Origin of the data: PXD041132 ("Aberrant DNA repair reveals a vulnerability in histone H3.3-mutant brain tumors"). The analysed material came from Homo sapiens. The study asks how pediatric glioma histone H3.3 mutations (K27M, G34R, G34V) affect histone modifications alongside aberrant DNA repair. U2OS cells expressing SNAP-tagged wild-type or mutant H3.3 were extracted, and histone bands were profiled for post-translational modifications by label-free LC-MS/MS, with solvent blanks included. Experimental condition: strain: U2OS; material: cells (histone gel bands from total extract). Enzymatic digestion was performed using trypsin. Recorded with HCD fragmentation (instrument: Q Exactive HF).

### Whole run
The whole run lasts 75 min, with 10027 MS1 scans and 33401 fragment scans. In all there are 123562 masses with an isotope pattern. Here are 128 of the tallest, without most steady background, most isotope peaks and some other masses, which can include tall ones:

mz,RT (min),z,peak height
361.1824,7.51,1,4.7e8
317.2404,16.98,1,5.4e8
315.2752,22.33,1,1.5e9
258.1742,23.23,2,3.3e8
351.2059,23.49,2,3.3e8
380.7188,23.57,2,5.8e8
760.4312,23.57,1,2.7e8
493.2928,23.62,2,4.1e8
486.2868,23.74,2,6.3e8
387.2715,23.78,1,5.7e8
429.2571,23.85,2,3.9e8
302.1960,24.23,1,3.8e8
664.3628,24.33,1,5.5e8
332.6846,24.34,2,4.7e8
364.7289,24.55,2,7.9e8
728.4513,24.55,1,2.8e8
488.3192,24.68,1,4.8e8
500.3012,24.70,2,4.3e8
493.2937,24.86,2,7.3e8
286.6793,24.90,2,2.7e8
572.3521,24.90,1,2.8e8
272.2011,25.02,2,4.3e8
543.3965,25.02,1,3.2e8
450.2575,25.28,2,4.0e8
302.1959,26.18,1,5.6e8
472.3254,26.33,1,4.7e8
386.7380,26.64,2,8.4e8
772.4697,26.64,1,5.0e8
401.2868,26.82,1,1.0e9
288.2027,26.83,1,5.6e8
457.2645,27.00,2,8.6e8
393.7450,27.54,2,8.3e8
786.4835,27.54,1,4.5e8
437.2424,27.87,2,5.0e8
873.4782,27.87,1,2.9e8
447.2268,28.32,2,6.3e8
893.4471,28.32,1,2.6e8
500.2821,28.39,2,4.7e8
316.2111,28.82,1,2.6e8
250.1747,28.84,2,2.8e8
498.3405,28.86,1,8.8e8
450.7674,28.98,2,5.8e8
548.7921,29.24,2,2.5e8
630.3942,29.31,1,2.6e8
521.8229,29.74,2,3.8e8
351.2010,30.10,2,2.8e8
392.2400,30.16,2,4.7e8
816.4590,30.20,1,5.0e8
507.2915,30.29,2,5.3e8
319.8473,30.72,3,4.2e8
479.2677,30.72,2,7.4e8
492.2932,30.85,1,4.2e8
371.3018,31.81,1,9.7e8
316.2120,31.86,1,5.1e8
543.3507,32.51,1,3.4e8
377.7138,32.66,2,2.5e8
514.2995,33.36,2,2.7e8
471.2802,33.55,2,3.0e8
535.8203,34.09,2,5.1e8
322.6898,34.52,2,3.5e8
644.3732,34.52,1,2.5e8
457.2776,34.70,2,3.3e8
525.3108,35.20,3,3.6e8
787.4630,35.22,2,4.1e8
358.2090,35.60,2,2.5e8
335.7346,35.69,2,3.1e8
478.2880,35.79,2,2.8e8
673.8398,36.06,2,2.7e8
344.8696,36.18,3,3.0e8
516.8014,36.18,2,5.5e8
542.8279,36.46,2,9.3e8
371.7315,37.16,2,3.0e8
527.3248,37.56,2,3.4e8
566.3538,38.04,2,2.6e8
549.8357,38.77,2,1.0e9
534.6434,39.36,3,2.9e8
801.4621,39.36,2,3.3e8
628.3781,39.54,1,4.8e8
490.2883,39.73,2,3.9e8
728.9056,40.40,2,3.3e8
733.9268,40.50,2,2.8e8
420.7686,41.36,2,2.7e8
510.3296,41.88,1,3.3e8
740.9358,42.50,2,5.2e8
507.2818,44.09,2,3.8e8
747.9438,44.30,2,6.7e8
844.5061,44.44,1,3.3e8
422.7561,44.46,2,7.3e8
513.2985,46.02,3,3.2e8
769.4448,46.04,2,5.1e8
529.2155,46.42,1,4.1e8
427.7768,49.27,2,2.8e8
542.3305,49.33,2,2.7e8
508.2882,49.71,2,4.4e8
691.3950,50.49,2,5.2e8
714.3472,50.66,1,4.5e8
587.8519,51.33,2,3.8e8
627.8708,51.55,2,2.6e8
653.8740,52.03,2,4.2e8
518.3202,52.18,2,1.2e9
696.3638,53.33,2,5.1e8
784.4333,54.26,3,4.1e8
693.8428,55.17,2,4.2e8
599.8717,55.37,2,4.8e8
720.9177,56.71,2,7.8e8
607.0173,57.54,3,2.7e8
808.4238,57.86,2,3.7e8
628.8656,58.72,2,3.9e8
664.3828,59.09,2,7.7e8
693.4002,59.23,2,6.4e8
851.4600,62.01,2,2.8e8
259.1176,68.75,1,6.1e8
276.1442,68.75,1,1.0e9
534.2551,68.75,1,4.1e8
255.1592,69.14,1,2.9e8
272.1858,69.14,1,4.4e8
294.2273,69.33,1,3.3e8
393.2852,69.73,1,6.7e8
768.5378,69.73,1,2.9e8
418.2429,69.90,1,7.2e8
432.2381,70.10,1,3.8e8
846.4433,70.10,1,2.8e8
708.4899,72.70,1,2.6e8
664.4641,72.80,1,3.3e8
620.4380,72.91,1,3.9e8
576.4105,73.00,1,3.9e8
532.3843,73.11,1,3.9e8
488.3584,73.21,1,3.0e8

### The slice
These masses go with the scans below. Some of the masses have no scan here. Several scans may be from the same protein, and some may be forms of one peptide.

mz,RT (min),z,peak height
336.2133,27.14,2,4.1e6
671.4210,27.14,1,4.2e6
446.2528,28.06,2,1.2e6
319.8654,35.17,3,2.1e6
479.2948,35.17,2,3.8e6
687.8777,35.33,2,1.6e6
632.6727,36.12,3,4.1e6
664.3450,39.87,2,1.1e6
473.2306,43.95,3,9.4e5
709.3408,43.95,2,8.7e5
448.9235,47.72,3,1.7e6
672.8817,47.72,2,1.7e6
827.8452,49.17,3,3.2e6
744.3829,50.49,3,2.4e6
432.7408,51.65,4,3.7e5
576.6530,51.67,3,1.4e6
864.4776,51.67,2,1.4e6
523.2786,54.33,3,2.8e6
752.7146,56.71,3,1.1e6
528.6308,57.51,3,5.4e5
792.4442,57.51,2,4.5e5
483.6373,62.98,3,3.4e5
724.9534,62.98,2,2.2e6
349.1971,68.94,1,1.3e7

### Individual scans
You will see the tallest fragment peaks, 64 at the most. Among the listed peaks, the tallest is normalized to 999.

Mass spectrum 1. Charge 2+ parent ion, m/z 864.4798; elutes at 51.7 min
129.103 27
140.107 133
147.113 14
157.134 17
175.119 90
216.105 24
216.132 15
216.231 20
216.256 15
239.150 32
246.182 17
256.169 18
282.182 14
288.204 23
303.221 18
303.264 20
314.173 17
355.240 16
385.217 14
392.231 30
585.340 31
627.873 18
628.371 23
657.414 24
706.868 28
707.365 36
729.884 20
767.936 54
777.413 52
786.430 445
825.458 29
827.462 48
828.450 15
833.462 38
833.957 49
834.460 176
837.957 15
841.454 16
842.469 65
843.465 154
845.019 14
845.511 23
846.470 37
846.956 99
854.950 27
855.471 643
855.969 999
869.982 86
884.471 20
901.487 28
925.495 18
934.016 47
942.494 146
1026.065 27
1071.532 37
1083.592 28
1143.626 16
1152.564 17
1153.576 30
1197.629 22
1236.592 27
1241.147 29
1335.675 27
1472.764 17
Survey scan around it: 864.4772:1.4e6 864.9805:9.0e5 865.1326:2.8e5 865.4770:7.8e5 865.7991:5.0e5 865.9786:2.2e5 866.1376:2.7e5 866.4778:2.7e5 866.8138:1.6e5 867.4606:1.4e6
Suggested sequence: VRVTELEDEVRNLR (probable, 90%)
Protein: WD repeat-containing protein 18 (WDR18, Q9BV38)
Fragment matches:
y1 +R	175.119
y2 +L	288.204
y5 +VRN	657.414
y7 +DE	901.487
y9 +LE	1143.626
y12 +VTE	1472.764
b3 +VRV	355.240
b5 +TE	585.340
b7 +LE	827.462
b8 +D	942.494
b9 +E	1071.532
b13++	777.413
y3-NH3	385.217
y7-NH3	884.471
b2-NH3	239.150
b10-NH3	1153.576
precursor-H2O++	855.471
precursor-NH3++	855.969

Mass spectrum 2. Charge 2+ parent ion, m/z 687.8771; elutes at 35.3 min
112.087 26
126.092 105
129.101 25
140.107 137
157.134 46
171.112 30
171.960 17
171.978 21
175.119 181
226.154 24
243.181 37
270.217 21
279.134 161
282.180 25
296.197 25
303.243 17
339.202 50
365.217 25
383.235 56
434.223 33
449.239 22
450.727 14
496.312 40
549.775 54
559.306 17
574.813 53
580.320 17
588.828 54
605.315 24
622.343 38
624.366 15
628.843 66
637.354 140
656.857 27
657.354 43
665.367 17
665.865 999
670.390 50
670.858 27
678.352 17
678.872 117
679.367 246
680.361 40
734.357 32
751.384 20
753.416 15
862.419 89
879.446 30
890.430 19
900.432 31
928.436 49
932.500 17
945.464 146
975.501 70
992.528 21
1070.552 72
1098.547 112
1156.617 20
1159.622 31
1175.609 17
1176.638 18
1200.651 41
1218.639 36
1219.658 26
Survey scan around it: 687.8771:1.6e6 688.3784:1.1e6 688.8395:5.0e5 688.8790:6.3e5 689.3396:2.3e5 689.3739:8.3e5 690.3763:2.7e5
Suggested sequence: TPK[+56.0262]IQEQYRR (probable, 90%)
Protein: Ferrochelatase, mitochondrial (FECH, P22830)
Fragment matches:
y1 +R	175.119
y4 +QYR	622.343
y5 +E	751.384
y6 +Q	879.446
y7 +I	992.528
y8 +K[+56.0262]	1176.638
y8++	588.828
y9++ +P	637.354
b3 +TPK[+56.0262]	383.235
b4 +I	496.312
b5 +Q	624.366
b6 +E	753.416
b9 +QYR	1200.651
y4-NH3	605.315
y5-NH3	734.357
y6-NH3	862.419
y7-NH3	975.501
y8-NH3	1159.622
y8-NH3++	580.320
y9-NH3++	628.843
b3-H2O	365.217
a2	171.112
precursor-H2O++	678.872
precursor-NH3++	679.367
imm. R-NH3	112.087

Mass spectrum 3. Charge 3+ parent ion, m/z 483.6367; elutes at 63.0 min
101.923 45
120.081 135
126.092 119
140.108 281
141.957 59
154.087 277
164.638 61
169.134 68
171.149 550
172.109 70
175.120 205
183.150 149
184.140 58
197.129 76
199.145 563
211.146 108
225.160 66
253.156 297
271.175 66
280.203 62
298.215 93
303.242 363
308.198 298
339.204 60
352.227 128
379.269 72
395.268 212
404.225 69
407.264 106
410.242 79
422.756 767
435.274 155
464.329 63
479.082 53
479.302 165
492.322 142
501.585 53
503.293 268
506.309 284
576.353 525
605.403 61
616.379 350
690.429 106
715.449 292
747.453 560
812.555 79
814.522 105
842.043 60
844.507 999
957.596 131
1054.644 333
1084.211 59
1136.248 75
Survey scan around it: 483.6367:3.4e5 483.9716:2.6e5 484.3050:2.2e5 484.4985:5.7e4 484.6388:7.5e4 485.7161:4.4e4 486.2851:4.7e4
Suggested sequence: VVVPPLPGK[+56.0262]AFLR (probable, 90%)
Protein: Sorting nexin-3 (SNX3, O60493)
Fragment matches:
y1 +R	175.120
y3 +FL	435.274
y4 +A	506.309
y5 +K[+56.0262]	690.429
y6 +G	747.453
y7 +P	844.507
y7++	422.756
y8 +L	957.596
y8++	479.302
y9 +P	1054.644
y10++ +P	576.353
b2 +VV	199.145
b3 +V	298.215
b4 +P	395.268
b5 +P	492.322
b6 +L	605.403
y2-NH3	271.175
b3-H2O	280.203
a2	171.149
a5	464.329
int(VP-CO)	169.134
int(PL-CO)	183.150
int(VP)	197.129
int(PL)	211.146
int(PPL)	308.198
int(PGK[+56.0262])	339.204
int(VPPL)	407.264
int(PGK[+56.0262]A)	410.242
imm. F	120.081

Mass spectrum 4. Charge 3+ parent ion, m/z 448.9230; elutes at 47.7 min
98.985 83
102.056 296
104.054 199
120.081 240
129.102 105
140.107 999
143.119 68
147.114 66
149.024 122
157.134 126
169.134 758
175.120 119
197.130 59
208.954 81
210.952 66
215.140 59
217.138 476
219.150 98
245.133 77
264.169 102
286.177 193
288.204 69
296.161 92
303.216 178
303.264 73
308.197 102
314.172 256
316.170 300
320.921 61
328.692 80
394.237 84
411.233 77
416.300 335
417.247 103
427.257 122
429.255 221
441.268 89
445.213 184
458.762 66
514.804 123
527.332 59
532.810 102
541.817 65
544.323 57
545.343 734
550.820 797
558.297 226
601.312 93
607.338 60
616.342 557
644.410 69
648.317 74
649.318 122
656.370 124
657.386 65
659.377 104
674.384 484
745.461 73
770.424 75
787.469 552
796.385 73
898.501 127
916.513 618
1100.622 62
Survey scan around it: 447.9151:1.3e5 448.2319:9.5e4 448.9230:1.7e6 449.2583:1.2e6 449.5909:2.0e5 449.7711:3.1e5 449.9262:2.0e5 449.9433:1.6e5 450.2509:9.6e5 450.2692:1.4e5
Suggested sequence: LMK[+56.0262]ELEEIRK (probable, 90%)
Protein: Ubiquitin-conjugating enzyme E2 L3 (UBE2L3, P68036) (or a close relative)
Fragment matches:
y1 +K	147.114
y2 +R	303.216
y3 +I	416.300
y4 +E	545.343
y5 +E	674.384
y6 +L	787.469
y6++	394.237
y7 +E	916.513
y7++	458.762
y8++ +K[+56.0262]	550.820
y9++ +M	616.342
y9+++	411.233
b2 +LM	245.133
b3 +K[+56.0262]	429.255
b4 +E	558.297
y1-H2O	129.102
y4-H2O	527.332
y4-H2O++	264.169
y5-H2O	656.370
y5-H2O++	328.692
y7-H2O	898.501
y8-H2O++	541.817
y9-H2O++	607.338
a2	217.138
int(K[+56.0262]E-CO)	286.177
int(K[+56.0262]E-H2O)	296.161
int(K[+56.0262]E)	314.172
int(MK[+56.0262])	316.170
int(K[+56.0262]EL)	427.257
int(MK[+56.0262]E)	445.213
imm. E	102.056
imm. M	104.054

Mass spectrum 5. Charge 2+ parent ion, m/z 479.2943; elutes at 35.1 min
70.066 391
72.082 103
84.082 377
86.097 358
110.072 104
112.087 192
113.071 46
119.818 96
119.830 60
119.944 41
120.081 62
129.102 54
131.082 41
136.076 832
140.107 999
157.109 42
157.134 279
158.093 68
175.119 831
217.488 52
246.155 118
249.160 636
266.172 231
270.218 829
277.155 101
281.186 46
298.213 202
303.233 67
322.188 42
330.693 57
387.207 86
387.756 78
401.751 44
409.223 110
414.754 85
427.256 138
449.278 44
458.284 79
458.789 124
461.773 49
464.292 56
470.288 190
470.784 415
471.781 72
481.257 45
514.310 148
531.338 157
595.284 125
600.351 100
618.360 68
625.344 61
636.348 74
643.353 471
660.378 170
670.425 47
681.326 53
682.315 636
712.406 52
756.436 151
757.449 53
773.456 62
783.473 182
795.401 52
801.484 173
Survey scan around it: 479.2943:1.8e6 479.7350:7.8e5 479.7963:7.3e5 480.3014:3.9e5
Suggested sequence: K[+56.0262]LESLRR (probable, 90%)
Protein: ER membrane protein complex subunit 5 (MMGT1, Q8N4V1)
Fragment matches:
y1 +R	175.119
y4 +SLR	531.338
y4++	266.172
y5 +E	660.378
y5++	330.693
y6 +L	773.456
b2 +K[+56.0262]L	298.213
b3 +E	427.256
b6 +SLR	783.473
y1-H2O	157.109
y1-NH3	158.093
y4-NH3	514.310
y5-NH3	643.353
y6-NH3	756.436
b2-NH3	281.186
a1	157.134
a2	270.218
precursor-H2O++	470.288
precursor-NH3++	470.784
imm. L/I	86.097
imm. R-NH3	112.087

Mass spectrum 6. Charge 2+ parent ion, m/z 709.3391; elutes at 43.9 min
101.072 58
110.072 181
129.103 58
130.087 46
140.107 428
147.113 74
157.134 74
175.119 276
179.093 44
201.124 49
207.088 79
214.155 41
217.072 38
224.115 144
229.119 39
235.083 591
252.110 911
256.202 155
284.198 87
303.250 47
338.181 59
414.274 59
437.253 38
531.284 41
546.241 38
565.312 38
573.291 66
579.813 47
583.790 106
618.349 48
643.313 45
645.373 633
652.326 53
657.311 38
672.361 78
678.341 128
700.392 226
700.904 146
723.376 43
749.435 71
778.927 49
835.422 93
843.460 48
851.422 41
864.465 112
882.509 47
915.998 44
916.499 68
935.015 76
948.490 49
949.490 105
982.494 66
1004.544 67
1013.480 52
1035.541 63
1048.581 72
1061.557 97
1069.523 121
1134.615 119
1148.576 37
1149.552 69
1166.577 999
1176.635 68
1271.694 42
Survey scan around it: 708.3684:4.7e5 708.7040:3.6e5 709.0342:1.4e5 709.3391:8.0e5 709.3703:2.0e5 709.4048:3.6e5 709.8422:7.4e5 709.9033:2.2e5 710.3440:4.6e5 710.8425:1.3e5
Suggested sequence: NHPSFYVFNHR (secure, 99%)
Protein: ER membrane protein complex subunit 5 (MMGT1, Q8N4V1)
Fragment matches:
y1 +R	175.119
y4 +FNH	573.291
y5 +V	672.361
y6 +Y	835.422
y7 +F	982.494
y8 +S	1069.523
y9 +P	1166.577
y9++	583.790
y10++ +H	652.326
b2 +NH	252.110
y9-H2O	1148.576
y9-NH3	1149.552
y10-H2O++	643.313
b2-NH3	235.083
a2	224.115
imm. H	110.072

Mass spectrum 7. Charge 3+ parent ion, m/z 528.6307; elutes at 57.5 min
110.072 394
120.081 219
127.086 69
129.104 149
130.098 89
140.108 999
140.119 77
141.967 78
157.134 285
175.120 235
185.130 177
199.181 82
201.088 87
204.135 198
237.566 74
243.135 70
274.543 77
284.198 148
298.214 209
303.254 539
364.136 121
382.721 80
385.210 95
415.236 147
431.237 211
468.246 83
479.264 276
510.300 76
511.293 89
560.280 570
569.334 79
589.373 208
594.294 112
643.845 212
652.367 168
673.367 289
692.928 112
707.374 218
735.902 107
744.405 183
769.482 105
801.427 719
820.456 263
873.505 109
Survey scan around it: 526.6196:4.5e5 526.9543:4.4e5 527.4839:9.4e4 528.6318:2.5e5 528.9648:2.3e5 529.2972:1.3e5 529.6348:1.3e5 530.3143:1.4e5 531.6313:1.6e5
Suggested sequence: LK[+56.0262]SELHLLDFQGK (probable, 90%)
Protein: Probable U3 small nucleolar RNA-associated protein 11 (UTP11, Q9Y3A2)
Fragment matches:
y2 +GK	204.135
y4 +FQ	479.264
y5 +D	594.294
y6 +L	707.374
y7 +L	820.456
y11++	643.845
y12++ +K[+56.0262]	735.902
b2 +LK[+56.0262]	298.214
b6++	382.721
y1-H2O	129.104
imm. H	110.072
imm. F	120.081
Another precursor seems to contribute: LAAELATLGALEQQR, charge 3, m/z 528.63; its peaks: y1 175.120, b2 185.130, b4 385.210, y3 431.237, y4 560.280, b6 569.334, y5 673.367, y6 744.405, y7 801.427

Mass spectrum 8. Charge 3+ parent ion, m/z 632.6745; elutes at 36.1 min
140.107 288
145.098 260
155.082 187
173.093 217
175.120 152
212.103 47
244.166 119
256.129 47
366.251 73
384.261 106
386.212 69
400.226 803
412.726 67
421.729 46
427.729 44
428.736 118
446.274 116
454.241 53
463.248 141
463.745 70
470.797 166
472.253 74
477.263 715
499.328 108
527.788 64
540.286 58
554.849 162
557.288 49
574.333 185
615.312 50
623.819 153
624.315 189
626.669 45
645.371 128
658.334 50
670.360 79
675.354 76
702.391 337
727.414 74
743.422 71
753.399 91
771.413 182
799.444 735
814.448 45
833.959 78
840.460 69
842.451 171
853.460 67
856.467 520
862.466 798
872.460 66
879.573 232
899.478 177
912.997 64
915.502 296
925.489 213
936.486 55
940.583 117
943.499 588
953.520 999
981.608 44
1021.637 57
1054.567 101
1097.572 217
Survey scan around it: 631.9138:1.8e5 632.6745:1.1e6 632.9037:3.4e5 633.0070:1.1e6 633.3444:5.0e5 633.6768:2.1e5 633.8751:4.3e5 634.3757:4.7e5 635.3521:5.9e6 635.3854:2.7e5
Suggested sequence: ATGGNRTK[+56.0262]TPGPGAQSALR (probable, 90%)
Protein: Small ribosomal subunit protein uS11 (RPS14, P62263)
Fragment matches:
y1 +R	175.120
y4 +SAL	446.274
y5 +Q	574.333
y6 +A	645.371
y7 +G	702.391
y8 +P	799.444
y8++	400.226
y9 +G	856.467
y9++	428.736
y10 +P	953.520
y10++	477.263
y11 +T	1054.567
y11++	527.788
y16++	833.959
y17++ +G	862.466
y18++ +T	912.997
b2 +AT	173.093
b7	658.334
b8 +K[+56.0262]	842.451
b8++	421.729
b9 +T	943.499
b9++	472.253
b11 +PG	1097.572
y10-NH3	936.486
y17-H2O++	853.460
b2-H2O	155.082
b3-H2O	212.103
b8-H2O++	412.726
b9-H2O	925.489
b9-H2O++	463.248
b9-NH3++	463.745
b11-H2O++	540.286
a2	145.098
a9	915.502
precursor-H2O+++	626.669
int(TPG)	256.129

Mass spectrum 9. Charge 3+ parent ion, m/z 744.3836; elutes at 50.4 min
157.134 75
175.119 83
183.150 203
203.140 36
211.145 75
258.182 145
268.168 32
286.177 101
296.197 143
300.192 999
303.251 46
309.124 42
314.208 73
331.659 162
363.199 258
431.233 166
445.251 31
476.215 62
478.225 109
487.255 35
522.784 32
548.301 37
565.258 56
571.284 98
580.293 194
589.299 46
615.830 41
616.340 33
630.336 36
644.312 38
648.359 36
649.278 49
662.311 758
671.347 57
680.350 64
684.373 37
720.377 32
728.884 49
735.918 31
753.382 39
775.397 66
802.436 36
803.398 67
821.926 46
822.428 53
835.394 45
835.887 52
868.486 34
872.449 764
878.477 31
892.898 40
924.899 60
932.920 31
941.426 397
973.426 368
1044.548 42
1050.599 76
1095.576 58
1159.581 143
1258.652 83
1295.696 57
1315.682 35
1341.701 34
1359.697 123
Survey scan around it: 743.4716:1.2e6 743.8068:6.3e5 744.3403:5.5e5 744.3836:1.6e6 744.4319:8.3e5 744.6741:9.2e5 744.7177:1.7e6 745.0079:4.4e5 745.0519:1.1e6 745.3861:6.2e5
Suggested sequence: SGM[+15.9949]K[+56.0262]IGRIEDVTPIPSDSTR (favoured, 65%)
Protein: Small ribosomal subunit protein uS11 (RPS14, P62263), if the peptide is right
Fragment matches:
y1 +R	175.119
y3 +ST	363.199
y4 +D	478.225
y5 +S	565.258
y6 +P	662.311
y6++	331.659
y7 +I	775.397
y8 +P	872.449
y9++ +T	487.255
y15++	821.926
y16++ +I	878.477
b4	476.215
b5 +I	589.299
b7 +GR	802.436
b9 +IE	1044.548
b9++	522.784
b10 +D	1159.581
b10++	580.293
b11 +V	1258.652
b12 +T	1359.697
b12++	680.350
b13++ +P	728.884
b5-H2O	571.284
b10-CH4SO	1095.576
b12-CH4SO	1295.696
b12-H2O	1341.701
b12-H2O++	671.347
int(PI-CO)	183.150
int(PI)	211.145
int(M[+15.9949]K[+56.0262]I)	445.251
y15++ iso1	822.428

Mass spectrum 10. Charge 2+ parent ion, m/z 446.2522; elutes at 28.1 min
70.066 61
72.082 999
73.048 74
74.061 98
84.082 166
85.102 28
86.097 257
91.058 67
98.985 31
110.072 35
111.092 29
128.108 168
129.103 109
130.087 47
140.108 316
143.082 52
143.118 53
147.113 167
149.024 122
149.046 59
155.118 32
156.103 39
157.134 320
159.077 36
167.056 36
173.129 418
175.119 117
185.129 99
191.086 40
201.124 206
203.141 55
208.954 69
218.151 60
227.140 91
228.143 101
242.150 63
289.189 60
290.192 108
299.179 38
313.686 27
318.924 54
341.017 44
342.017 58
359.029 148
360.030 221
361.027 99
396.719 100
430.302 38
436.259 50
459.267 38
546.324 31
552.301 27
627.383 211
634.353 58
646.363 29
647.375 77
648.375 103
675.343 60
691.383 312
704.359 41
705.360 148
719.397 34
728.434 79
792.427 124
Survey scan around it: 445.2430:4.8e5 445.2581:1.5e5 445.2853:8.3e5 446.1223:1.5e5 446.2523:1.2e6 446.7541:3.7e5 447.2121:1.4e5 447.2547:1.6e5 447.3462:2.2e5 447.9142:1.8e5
Suggested sequence: VTGGM[+15.9949]K[+56.0262]VK (probable, 90%)
Protein: Small ribosomal subunit protein uS11 (RPS14, P62263)
Fragment matches:
y1 +K	147.113
y3 +K[+56.0262]V	430.302
y6 +GGM[+15.9949]	691.383
y7 +T	792.427
y7++	396.719
b2 +VT	201.124
y1-H2O	129.103
y1-NH3	130.087
y6-CH4SO	627.383
y7-CH4SO	728.434
a2	173.129
imm. V	72.082
imm. T	74.061
imm. K-NH3	84.082

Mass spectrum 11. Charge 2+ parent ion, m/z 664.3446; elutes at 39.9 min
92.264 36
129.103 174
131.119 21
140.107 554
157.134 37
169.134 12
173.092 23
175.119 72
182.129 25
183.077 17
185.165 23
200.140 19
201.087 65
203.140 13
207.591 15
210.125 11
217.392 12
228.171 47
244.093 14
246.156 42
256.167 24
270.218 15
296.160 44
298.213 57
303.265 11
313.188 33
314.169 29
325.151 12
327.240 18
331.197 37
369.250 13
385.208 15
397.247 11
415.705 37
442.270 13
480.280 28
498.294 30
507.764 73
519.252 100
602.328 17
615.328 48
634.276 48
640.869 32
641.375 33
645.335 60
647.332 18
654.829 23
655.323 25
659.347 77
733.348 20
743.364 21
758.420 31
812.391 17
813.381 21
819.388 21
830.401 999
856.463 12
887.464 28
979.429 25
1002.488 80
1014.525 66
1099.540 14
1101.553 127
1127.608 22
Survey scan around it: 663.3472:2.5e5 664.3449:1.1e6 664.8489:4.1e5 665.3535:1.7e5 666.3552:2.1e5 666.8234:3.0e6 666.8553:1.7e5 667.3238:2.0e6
Suggested sequence: EALK[+56.0262]PVDSGEAR (probable, 90%)
Protein: Elongator complex protein 6 (ELP6, Q0PNE2)
Fragment matches:
y1 +R	175.119
y2 +A	246.156
y5 +SGE	519.252
y6 +D	634.276
y7 +V	733.348
y8 +P	830.401
y8++	415.705
y9 +K[+56.0262]	1014.525
y9++	507.764
y10 +L	1127.608
b2 +EA	201.087
b3 +L	314.169
b4 +K[+56.0262]	498.294
y8-H2O	812.391
y8-NH3	813.381
b2-H2O	183.077
b3-H2O	296.160
b4-H2O	480.280
a2	173.092
int(LK[+56.0262]-CO)	270.218
int(LK[+56.0262])	298.213
int(ALK[+56.0262])	369.250

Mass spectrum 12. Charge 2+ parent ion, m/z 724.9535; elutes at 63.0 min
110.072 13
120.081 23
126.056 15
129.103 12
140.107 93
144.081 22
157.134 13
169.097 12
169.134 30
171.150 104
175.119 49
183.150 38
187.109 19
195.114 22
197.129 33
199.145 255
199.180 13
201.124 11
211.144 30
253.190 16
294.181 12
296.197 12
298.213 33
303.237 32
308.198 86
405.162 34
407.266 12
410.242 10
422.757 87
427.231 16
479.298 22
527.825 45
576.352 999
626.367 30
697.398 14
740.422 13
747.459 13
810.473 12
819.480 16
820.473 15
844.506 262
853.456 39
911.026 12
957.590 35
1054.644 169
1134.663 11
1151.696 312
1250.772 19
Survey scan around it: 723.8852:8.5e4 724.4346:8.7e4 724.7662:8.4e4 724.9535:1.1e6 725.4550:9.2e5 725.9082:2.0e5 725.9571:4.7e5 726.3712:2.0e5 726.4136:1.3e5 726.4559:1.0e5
Same neutral mass as scan 3, at another charge and at about the same time. The peaks in common include scan 3's y1, y6, y7, y7++, y8, y8++, y9 and y10++.
Suggested sequence: VVVPPLPGK[+56.0262]AFLR (probable, 85%)
Protein: Sorting nexin-3 (SNX3, O60493)
Fragment matches:
y1 +R	175.119
y6	747.459
y7 +P	844.506
y7++	422.757
y8 +L	957.590
y8++	479.298
y9 +P	1054.644
y9++	527.825
y10 +P	1151.696
y10++	576.352
y11 +V	1250.772
b2 +VV	199.145
b3 +V	298.213
y10-NH3	1134.663
a2	171.150
int(VP-CO)	169.134
int(PL-CO)	183.150
int(PP)	195.114
int(VP)	197.129
int(PL)	211.144
int(VPP)	294.181
int(VVP)	296.197
int(PPL)	308.198
int(VPPL)	407.266
int(PGK[+56.0262]A)	410.242
imm. F	120.081

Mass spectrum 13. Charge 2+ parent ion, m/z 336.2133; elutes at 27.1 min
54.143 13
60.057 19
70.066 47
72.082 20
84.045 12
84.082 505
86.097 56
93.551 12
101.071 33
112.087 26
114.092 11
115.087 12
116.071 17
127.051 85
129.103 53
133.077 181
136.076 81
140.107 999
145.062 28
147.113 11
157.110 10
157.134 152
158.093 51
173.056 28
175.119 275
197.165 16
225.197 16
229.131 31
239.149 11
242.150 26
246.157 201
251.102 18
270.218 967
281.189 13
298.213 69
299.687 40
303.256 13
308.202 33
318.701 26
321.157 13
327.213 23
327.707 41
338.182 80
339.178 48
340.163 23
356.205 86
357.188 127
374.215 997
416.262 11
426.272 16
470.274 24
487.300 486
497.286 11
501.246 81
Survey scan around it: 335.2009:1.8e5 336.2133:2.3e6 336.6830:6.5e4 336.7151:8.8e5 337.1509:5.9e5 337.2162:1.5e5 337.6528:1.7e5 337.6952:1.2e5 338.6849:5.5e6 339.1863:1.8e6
Suggested sequence: LAGLAAR (probable, 95%)
Protein: Aminomethyltransferase, mitochondrial (AMT, P48728)
Fragment matches:
y1 +R	175.119
y2 +A	246.157
y5 +GLA	487.300
b3 +LAG	242.150
b5 +LA	426.272
y1-H2O	157.110
y1-NH3	158.093
y2-NH3	229.131
y5-NH3	470.274
a2	157.134
precursor-H2O++	327.213
imm. L/I	86.097
imm. R-NH3	112.087

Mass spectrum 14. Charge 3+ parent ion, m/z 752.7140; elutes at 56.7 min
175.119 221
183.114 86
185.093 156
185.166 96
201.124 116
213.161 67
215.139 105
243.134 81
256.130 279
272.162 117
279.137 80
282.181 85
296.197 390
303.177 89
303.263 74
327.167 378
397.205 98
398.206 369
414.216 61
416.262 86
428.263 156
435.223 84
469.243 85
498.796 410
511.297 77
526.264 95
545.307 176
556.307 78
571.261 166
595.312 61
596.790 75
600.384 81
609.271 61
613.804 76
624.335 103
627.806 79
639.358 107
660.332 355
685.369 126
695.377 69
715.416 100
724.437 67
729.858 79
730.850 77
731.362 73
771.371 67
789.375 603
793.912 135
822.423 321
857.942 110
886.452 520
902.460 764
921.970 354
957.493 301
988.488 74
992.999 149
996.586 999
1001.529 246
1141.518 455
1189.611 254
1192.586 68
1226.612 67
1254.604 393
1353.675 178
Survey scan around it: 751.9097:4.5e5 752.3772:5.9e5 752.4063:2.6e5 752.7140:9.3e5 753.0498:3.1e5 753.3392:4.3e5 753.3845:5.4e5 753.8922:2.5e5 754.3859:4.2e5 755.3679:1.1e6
Suggested sequence: SK[+56.0262]YIHPDDELVLEDELQR via the M+1 peak (probable, 90%)
Protein: DNA polymerase delta subunit 2 (POLD2, P49005)
Fragment matches:
y1 +R	175.119
y2 +Q	303.177
y3 +L	416.262
y4 +E	545.307
y5 +D	660.332
y6 +E	789.375
y7 +L	902.460
y8 +V	1001.529
b2 +SK[+56.0262]	272.162
b3 +Y	435.223
b5 +IH	685.369
b9	1141.518
b9++	571.261
b10 +L	1254.604
b10++	627.806
b11 +V	1353.675
y6-H2O	771.371
a10	1226.612
int(YIH)	414.216

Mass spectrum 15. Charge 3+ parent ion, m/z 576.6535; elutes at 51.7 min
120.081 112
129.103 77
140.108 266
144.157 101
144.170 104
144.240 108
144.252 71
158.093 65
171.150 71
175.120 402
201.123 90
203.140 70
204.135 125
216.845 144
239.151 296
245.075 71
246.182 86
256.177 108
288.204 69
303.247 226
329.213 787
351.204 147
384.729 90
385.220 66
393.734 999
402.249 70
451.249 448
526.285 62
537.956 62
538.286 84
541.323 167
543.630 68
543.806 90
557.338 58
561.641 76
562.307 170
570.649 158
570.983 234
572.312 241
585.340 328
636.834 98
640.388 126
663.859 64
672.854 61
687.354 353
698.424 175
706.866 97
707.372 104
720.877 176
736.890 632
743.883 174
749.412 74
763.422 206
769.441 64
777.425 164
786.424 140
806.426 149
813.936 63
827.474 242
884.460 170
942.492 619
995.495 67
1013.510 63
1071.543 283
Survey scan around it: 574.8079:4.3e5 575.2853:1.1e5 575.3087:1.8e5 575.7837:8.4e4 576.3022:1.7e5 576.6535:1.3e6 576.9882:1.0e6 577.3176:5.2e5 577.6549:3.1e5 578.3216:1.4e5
The same neutral mass as scan 1, at another charge and at about the same time. Recurring here: that scan's b5, b7, b8, b9, b13++, y1 and y2.
Suggested sequence: VRVTELEDEVRNLR (secure, 99%)
Protein: WD repeat-containing protein 18 (WDR18, Q9BV38)
Fragment matches:
y1 +R	175.120
y2 +L	288.204
y3 +N	402.249
y5++ +VR	329.213
y6++ +E	393.734
y7++ +D	451.249
y9++ +LE	572.312
y10++ +E	636.834
y11++ +T	687.354
y12++ +V	736.890
y13+++ +R	543.630
b2 +VR	256.177
b5 +VTE	585.340
b6 +L	698.424
b7 +E	827.474
b8 +D	942.492
b9 +E	1071.543
b11++ +VR	663.859
b12++ +N	720.877
b13++ +L	777.425
y1-NH3	158.093
y3-NH3	385.220
y4-NH3	541.323
y5-NH3	640.388
y6-NH3	769.441
y6-H2O++	384.729
y7-NH3	884.460
y8-NH3	1013.510
y13-NH3++	806.426
b2-NH3	239.151
b2-NH3++	120.081
precursor-H2O+++	570.649
precursor-NH3+++	570.983
int(VT)	201.123

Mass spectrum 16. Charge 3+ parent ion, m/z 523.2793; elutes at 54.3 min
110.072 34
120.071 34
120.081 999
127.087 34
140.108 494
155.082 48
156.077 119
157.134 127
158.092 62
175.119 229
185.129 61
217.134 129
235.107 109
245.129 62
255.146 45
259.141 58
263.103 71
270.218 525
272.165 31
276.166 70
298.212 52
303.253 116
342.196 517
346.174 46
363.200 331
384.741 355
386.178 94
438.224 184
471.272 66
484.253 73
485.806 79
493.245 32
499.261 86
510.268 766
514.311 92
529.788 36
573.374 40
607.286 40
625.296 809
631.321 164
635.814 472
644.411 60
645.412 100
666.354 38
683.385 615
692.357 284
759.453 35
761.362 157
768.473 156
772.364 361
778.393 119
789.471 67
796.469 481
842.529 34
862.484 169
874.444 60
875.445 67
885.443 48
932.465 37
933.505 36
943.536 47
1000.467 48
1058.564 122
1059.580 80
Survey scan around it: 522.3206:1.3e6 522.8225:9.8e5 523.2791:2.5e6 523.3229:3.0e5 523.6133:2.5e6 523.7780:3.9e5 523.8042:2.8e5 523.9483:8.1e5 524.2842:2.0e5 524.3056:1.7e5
Suggested sequence: K[+56.0262]INRDLFDFSTR (uncertain, 60%) / [+56.0262]-KINRDLFDFSTR (outside chance, 30%)
Protein: WD repeat-containing protein 18 (WDR18, Q9BV38)
Fragment matches (top candidate):
y1 +R	175.119
y2 +T	276.166
y3 +S	363.200
y4 +F	510.268
y5 +D	625.296
y6 +F	772.364
y7 +L	885.443
y8 +D	1000.467
y10++ +NR	635.814
y11++ +I	692.357
b2 +K[+56.0262]I	298.212
b5 +NRD	683.385
b5++	342.196
b6 +L	796.469
b7 +F	943.536
b8 +D	1058.564
b8++	529.788
y1-NH3	158.092
y2-NH3	259.141
y3-NH3	346.174
y4-NH3	493.245
y5-H2O	607.286
b5-NH3	666.354
a1	157.134
a2	270.218
a6	768.473
int(FS)	235.107
int(FD)	263.103
int(NRD)	386.178
int(INRD)	499.261
imm. F	120.081

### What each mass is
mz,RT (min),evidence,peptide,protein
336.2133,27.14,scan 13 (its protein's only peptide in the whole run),LAGLAAR,AMT (rests on one peptide)
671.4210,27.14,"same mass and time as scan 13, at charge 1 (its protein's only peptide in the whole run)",LAGLAAR,AMT (rests on one peptide)
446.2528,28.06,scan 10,VTGGM[+15.9949]K[+56.0262]VK,RPS14
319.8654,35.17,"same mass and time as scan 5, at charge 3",K[+56.0262]LESLRR,MMGT1
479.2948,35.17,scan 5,K[+56.0262]LESLRR,MMGT1
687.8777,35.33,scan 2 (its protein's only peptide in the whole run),TPK[+56.0262]IQEQYRR,FECH (rests on one peptide)
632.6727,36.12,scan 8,ATGGNRTK[+56.0262]TPGPGAQSALR,RPS14
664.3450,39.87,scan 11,EALK[+56.0262]PVDSGEAR,ELP6
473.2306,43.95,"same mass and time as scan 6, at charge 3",NHPSFYVFNHR,MMGT1
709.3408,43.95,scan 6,NHPSFYVFNHR,MMGT1
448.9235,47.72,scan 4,LMK[+56.0262]ELEEIRK,UBE2L3 (or a close relative)
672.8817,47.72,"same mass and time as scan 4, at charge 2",LMK[+56.0262]ELEEIRK,UBE2L3 (or a close relative)
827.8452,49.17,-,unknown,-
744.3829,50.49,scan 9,SGM[+15.9949]K[+56.0262]IGRIEDVTPIPSDSTR (uncertain),"RPS14, if the peptide is right"
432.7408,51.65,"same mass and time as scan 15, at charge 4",VRVTELEDEVRNLR,WDR18
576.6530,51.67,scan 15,VRVTELEDEVRNLR,WDR18
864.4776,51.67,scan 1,VRVTELEDEVRNLR,WDR18
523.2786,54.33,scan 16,K[+56.0262]INRDLFDFSTR (site uncertain),WDR18
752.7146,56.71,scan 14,SK[+56.0262]YIHPDDELVLEDELQR via the M+1 peak,POLD2
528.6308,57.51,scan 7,LK[+56.0262]SELHLLDFQGK,UTP11
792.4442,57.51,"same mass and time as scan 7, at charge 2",LK[+56.0262]SELHLLDFQGK,UTP11
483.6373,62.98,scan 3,VVVPPLPGK[+56.0262]AFLR,SNX3
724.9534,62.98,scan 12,VVVPPLPGK[+56.0262]AFLR,SNX3
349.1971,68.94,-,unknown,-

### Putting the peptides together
- Scans 1, 15 and 16: 2 peptides of WD repeat-containing protein 18 (WDR18, Q9BV38). These scans cover residues 400-425 of its 432 residues.
- Scans 5 and 6: 2 peptides of ER membrane protein complex subunit 5 (MMGT1, Q8N4V1). These scans cover residues 86-96 and 125-131 of its 131 residues.
- Scans 8 and 10: 2 peptides of Small ribosomal subunit protein uS11 (RPS14, P62263). These scans cover residues 56-63 and 99-117 of its 151 residues. Scan 9 may belong here too.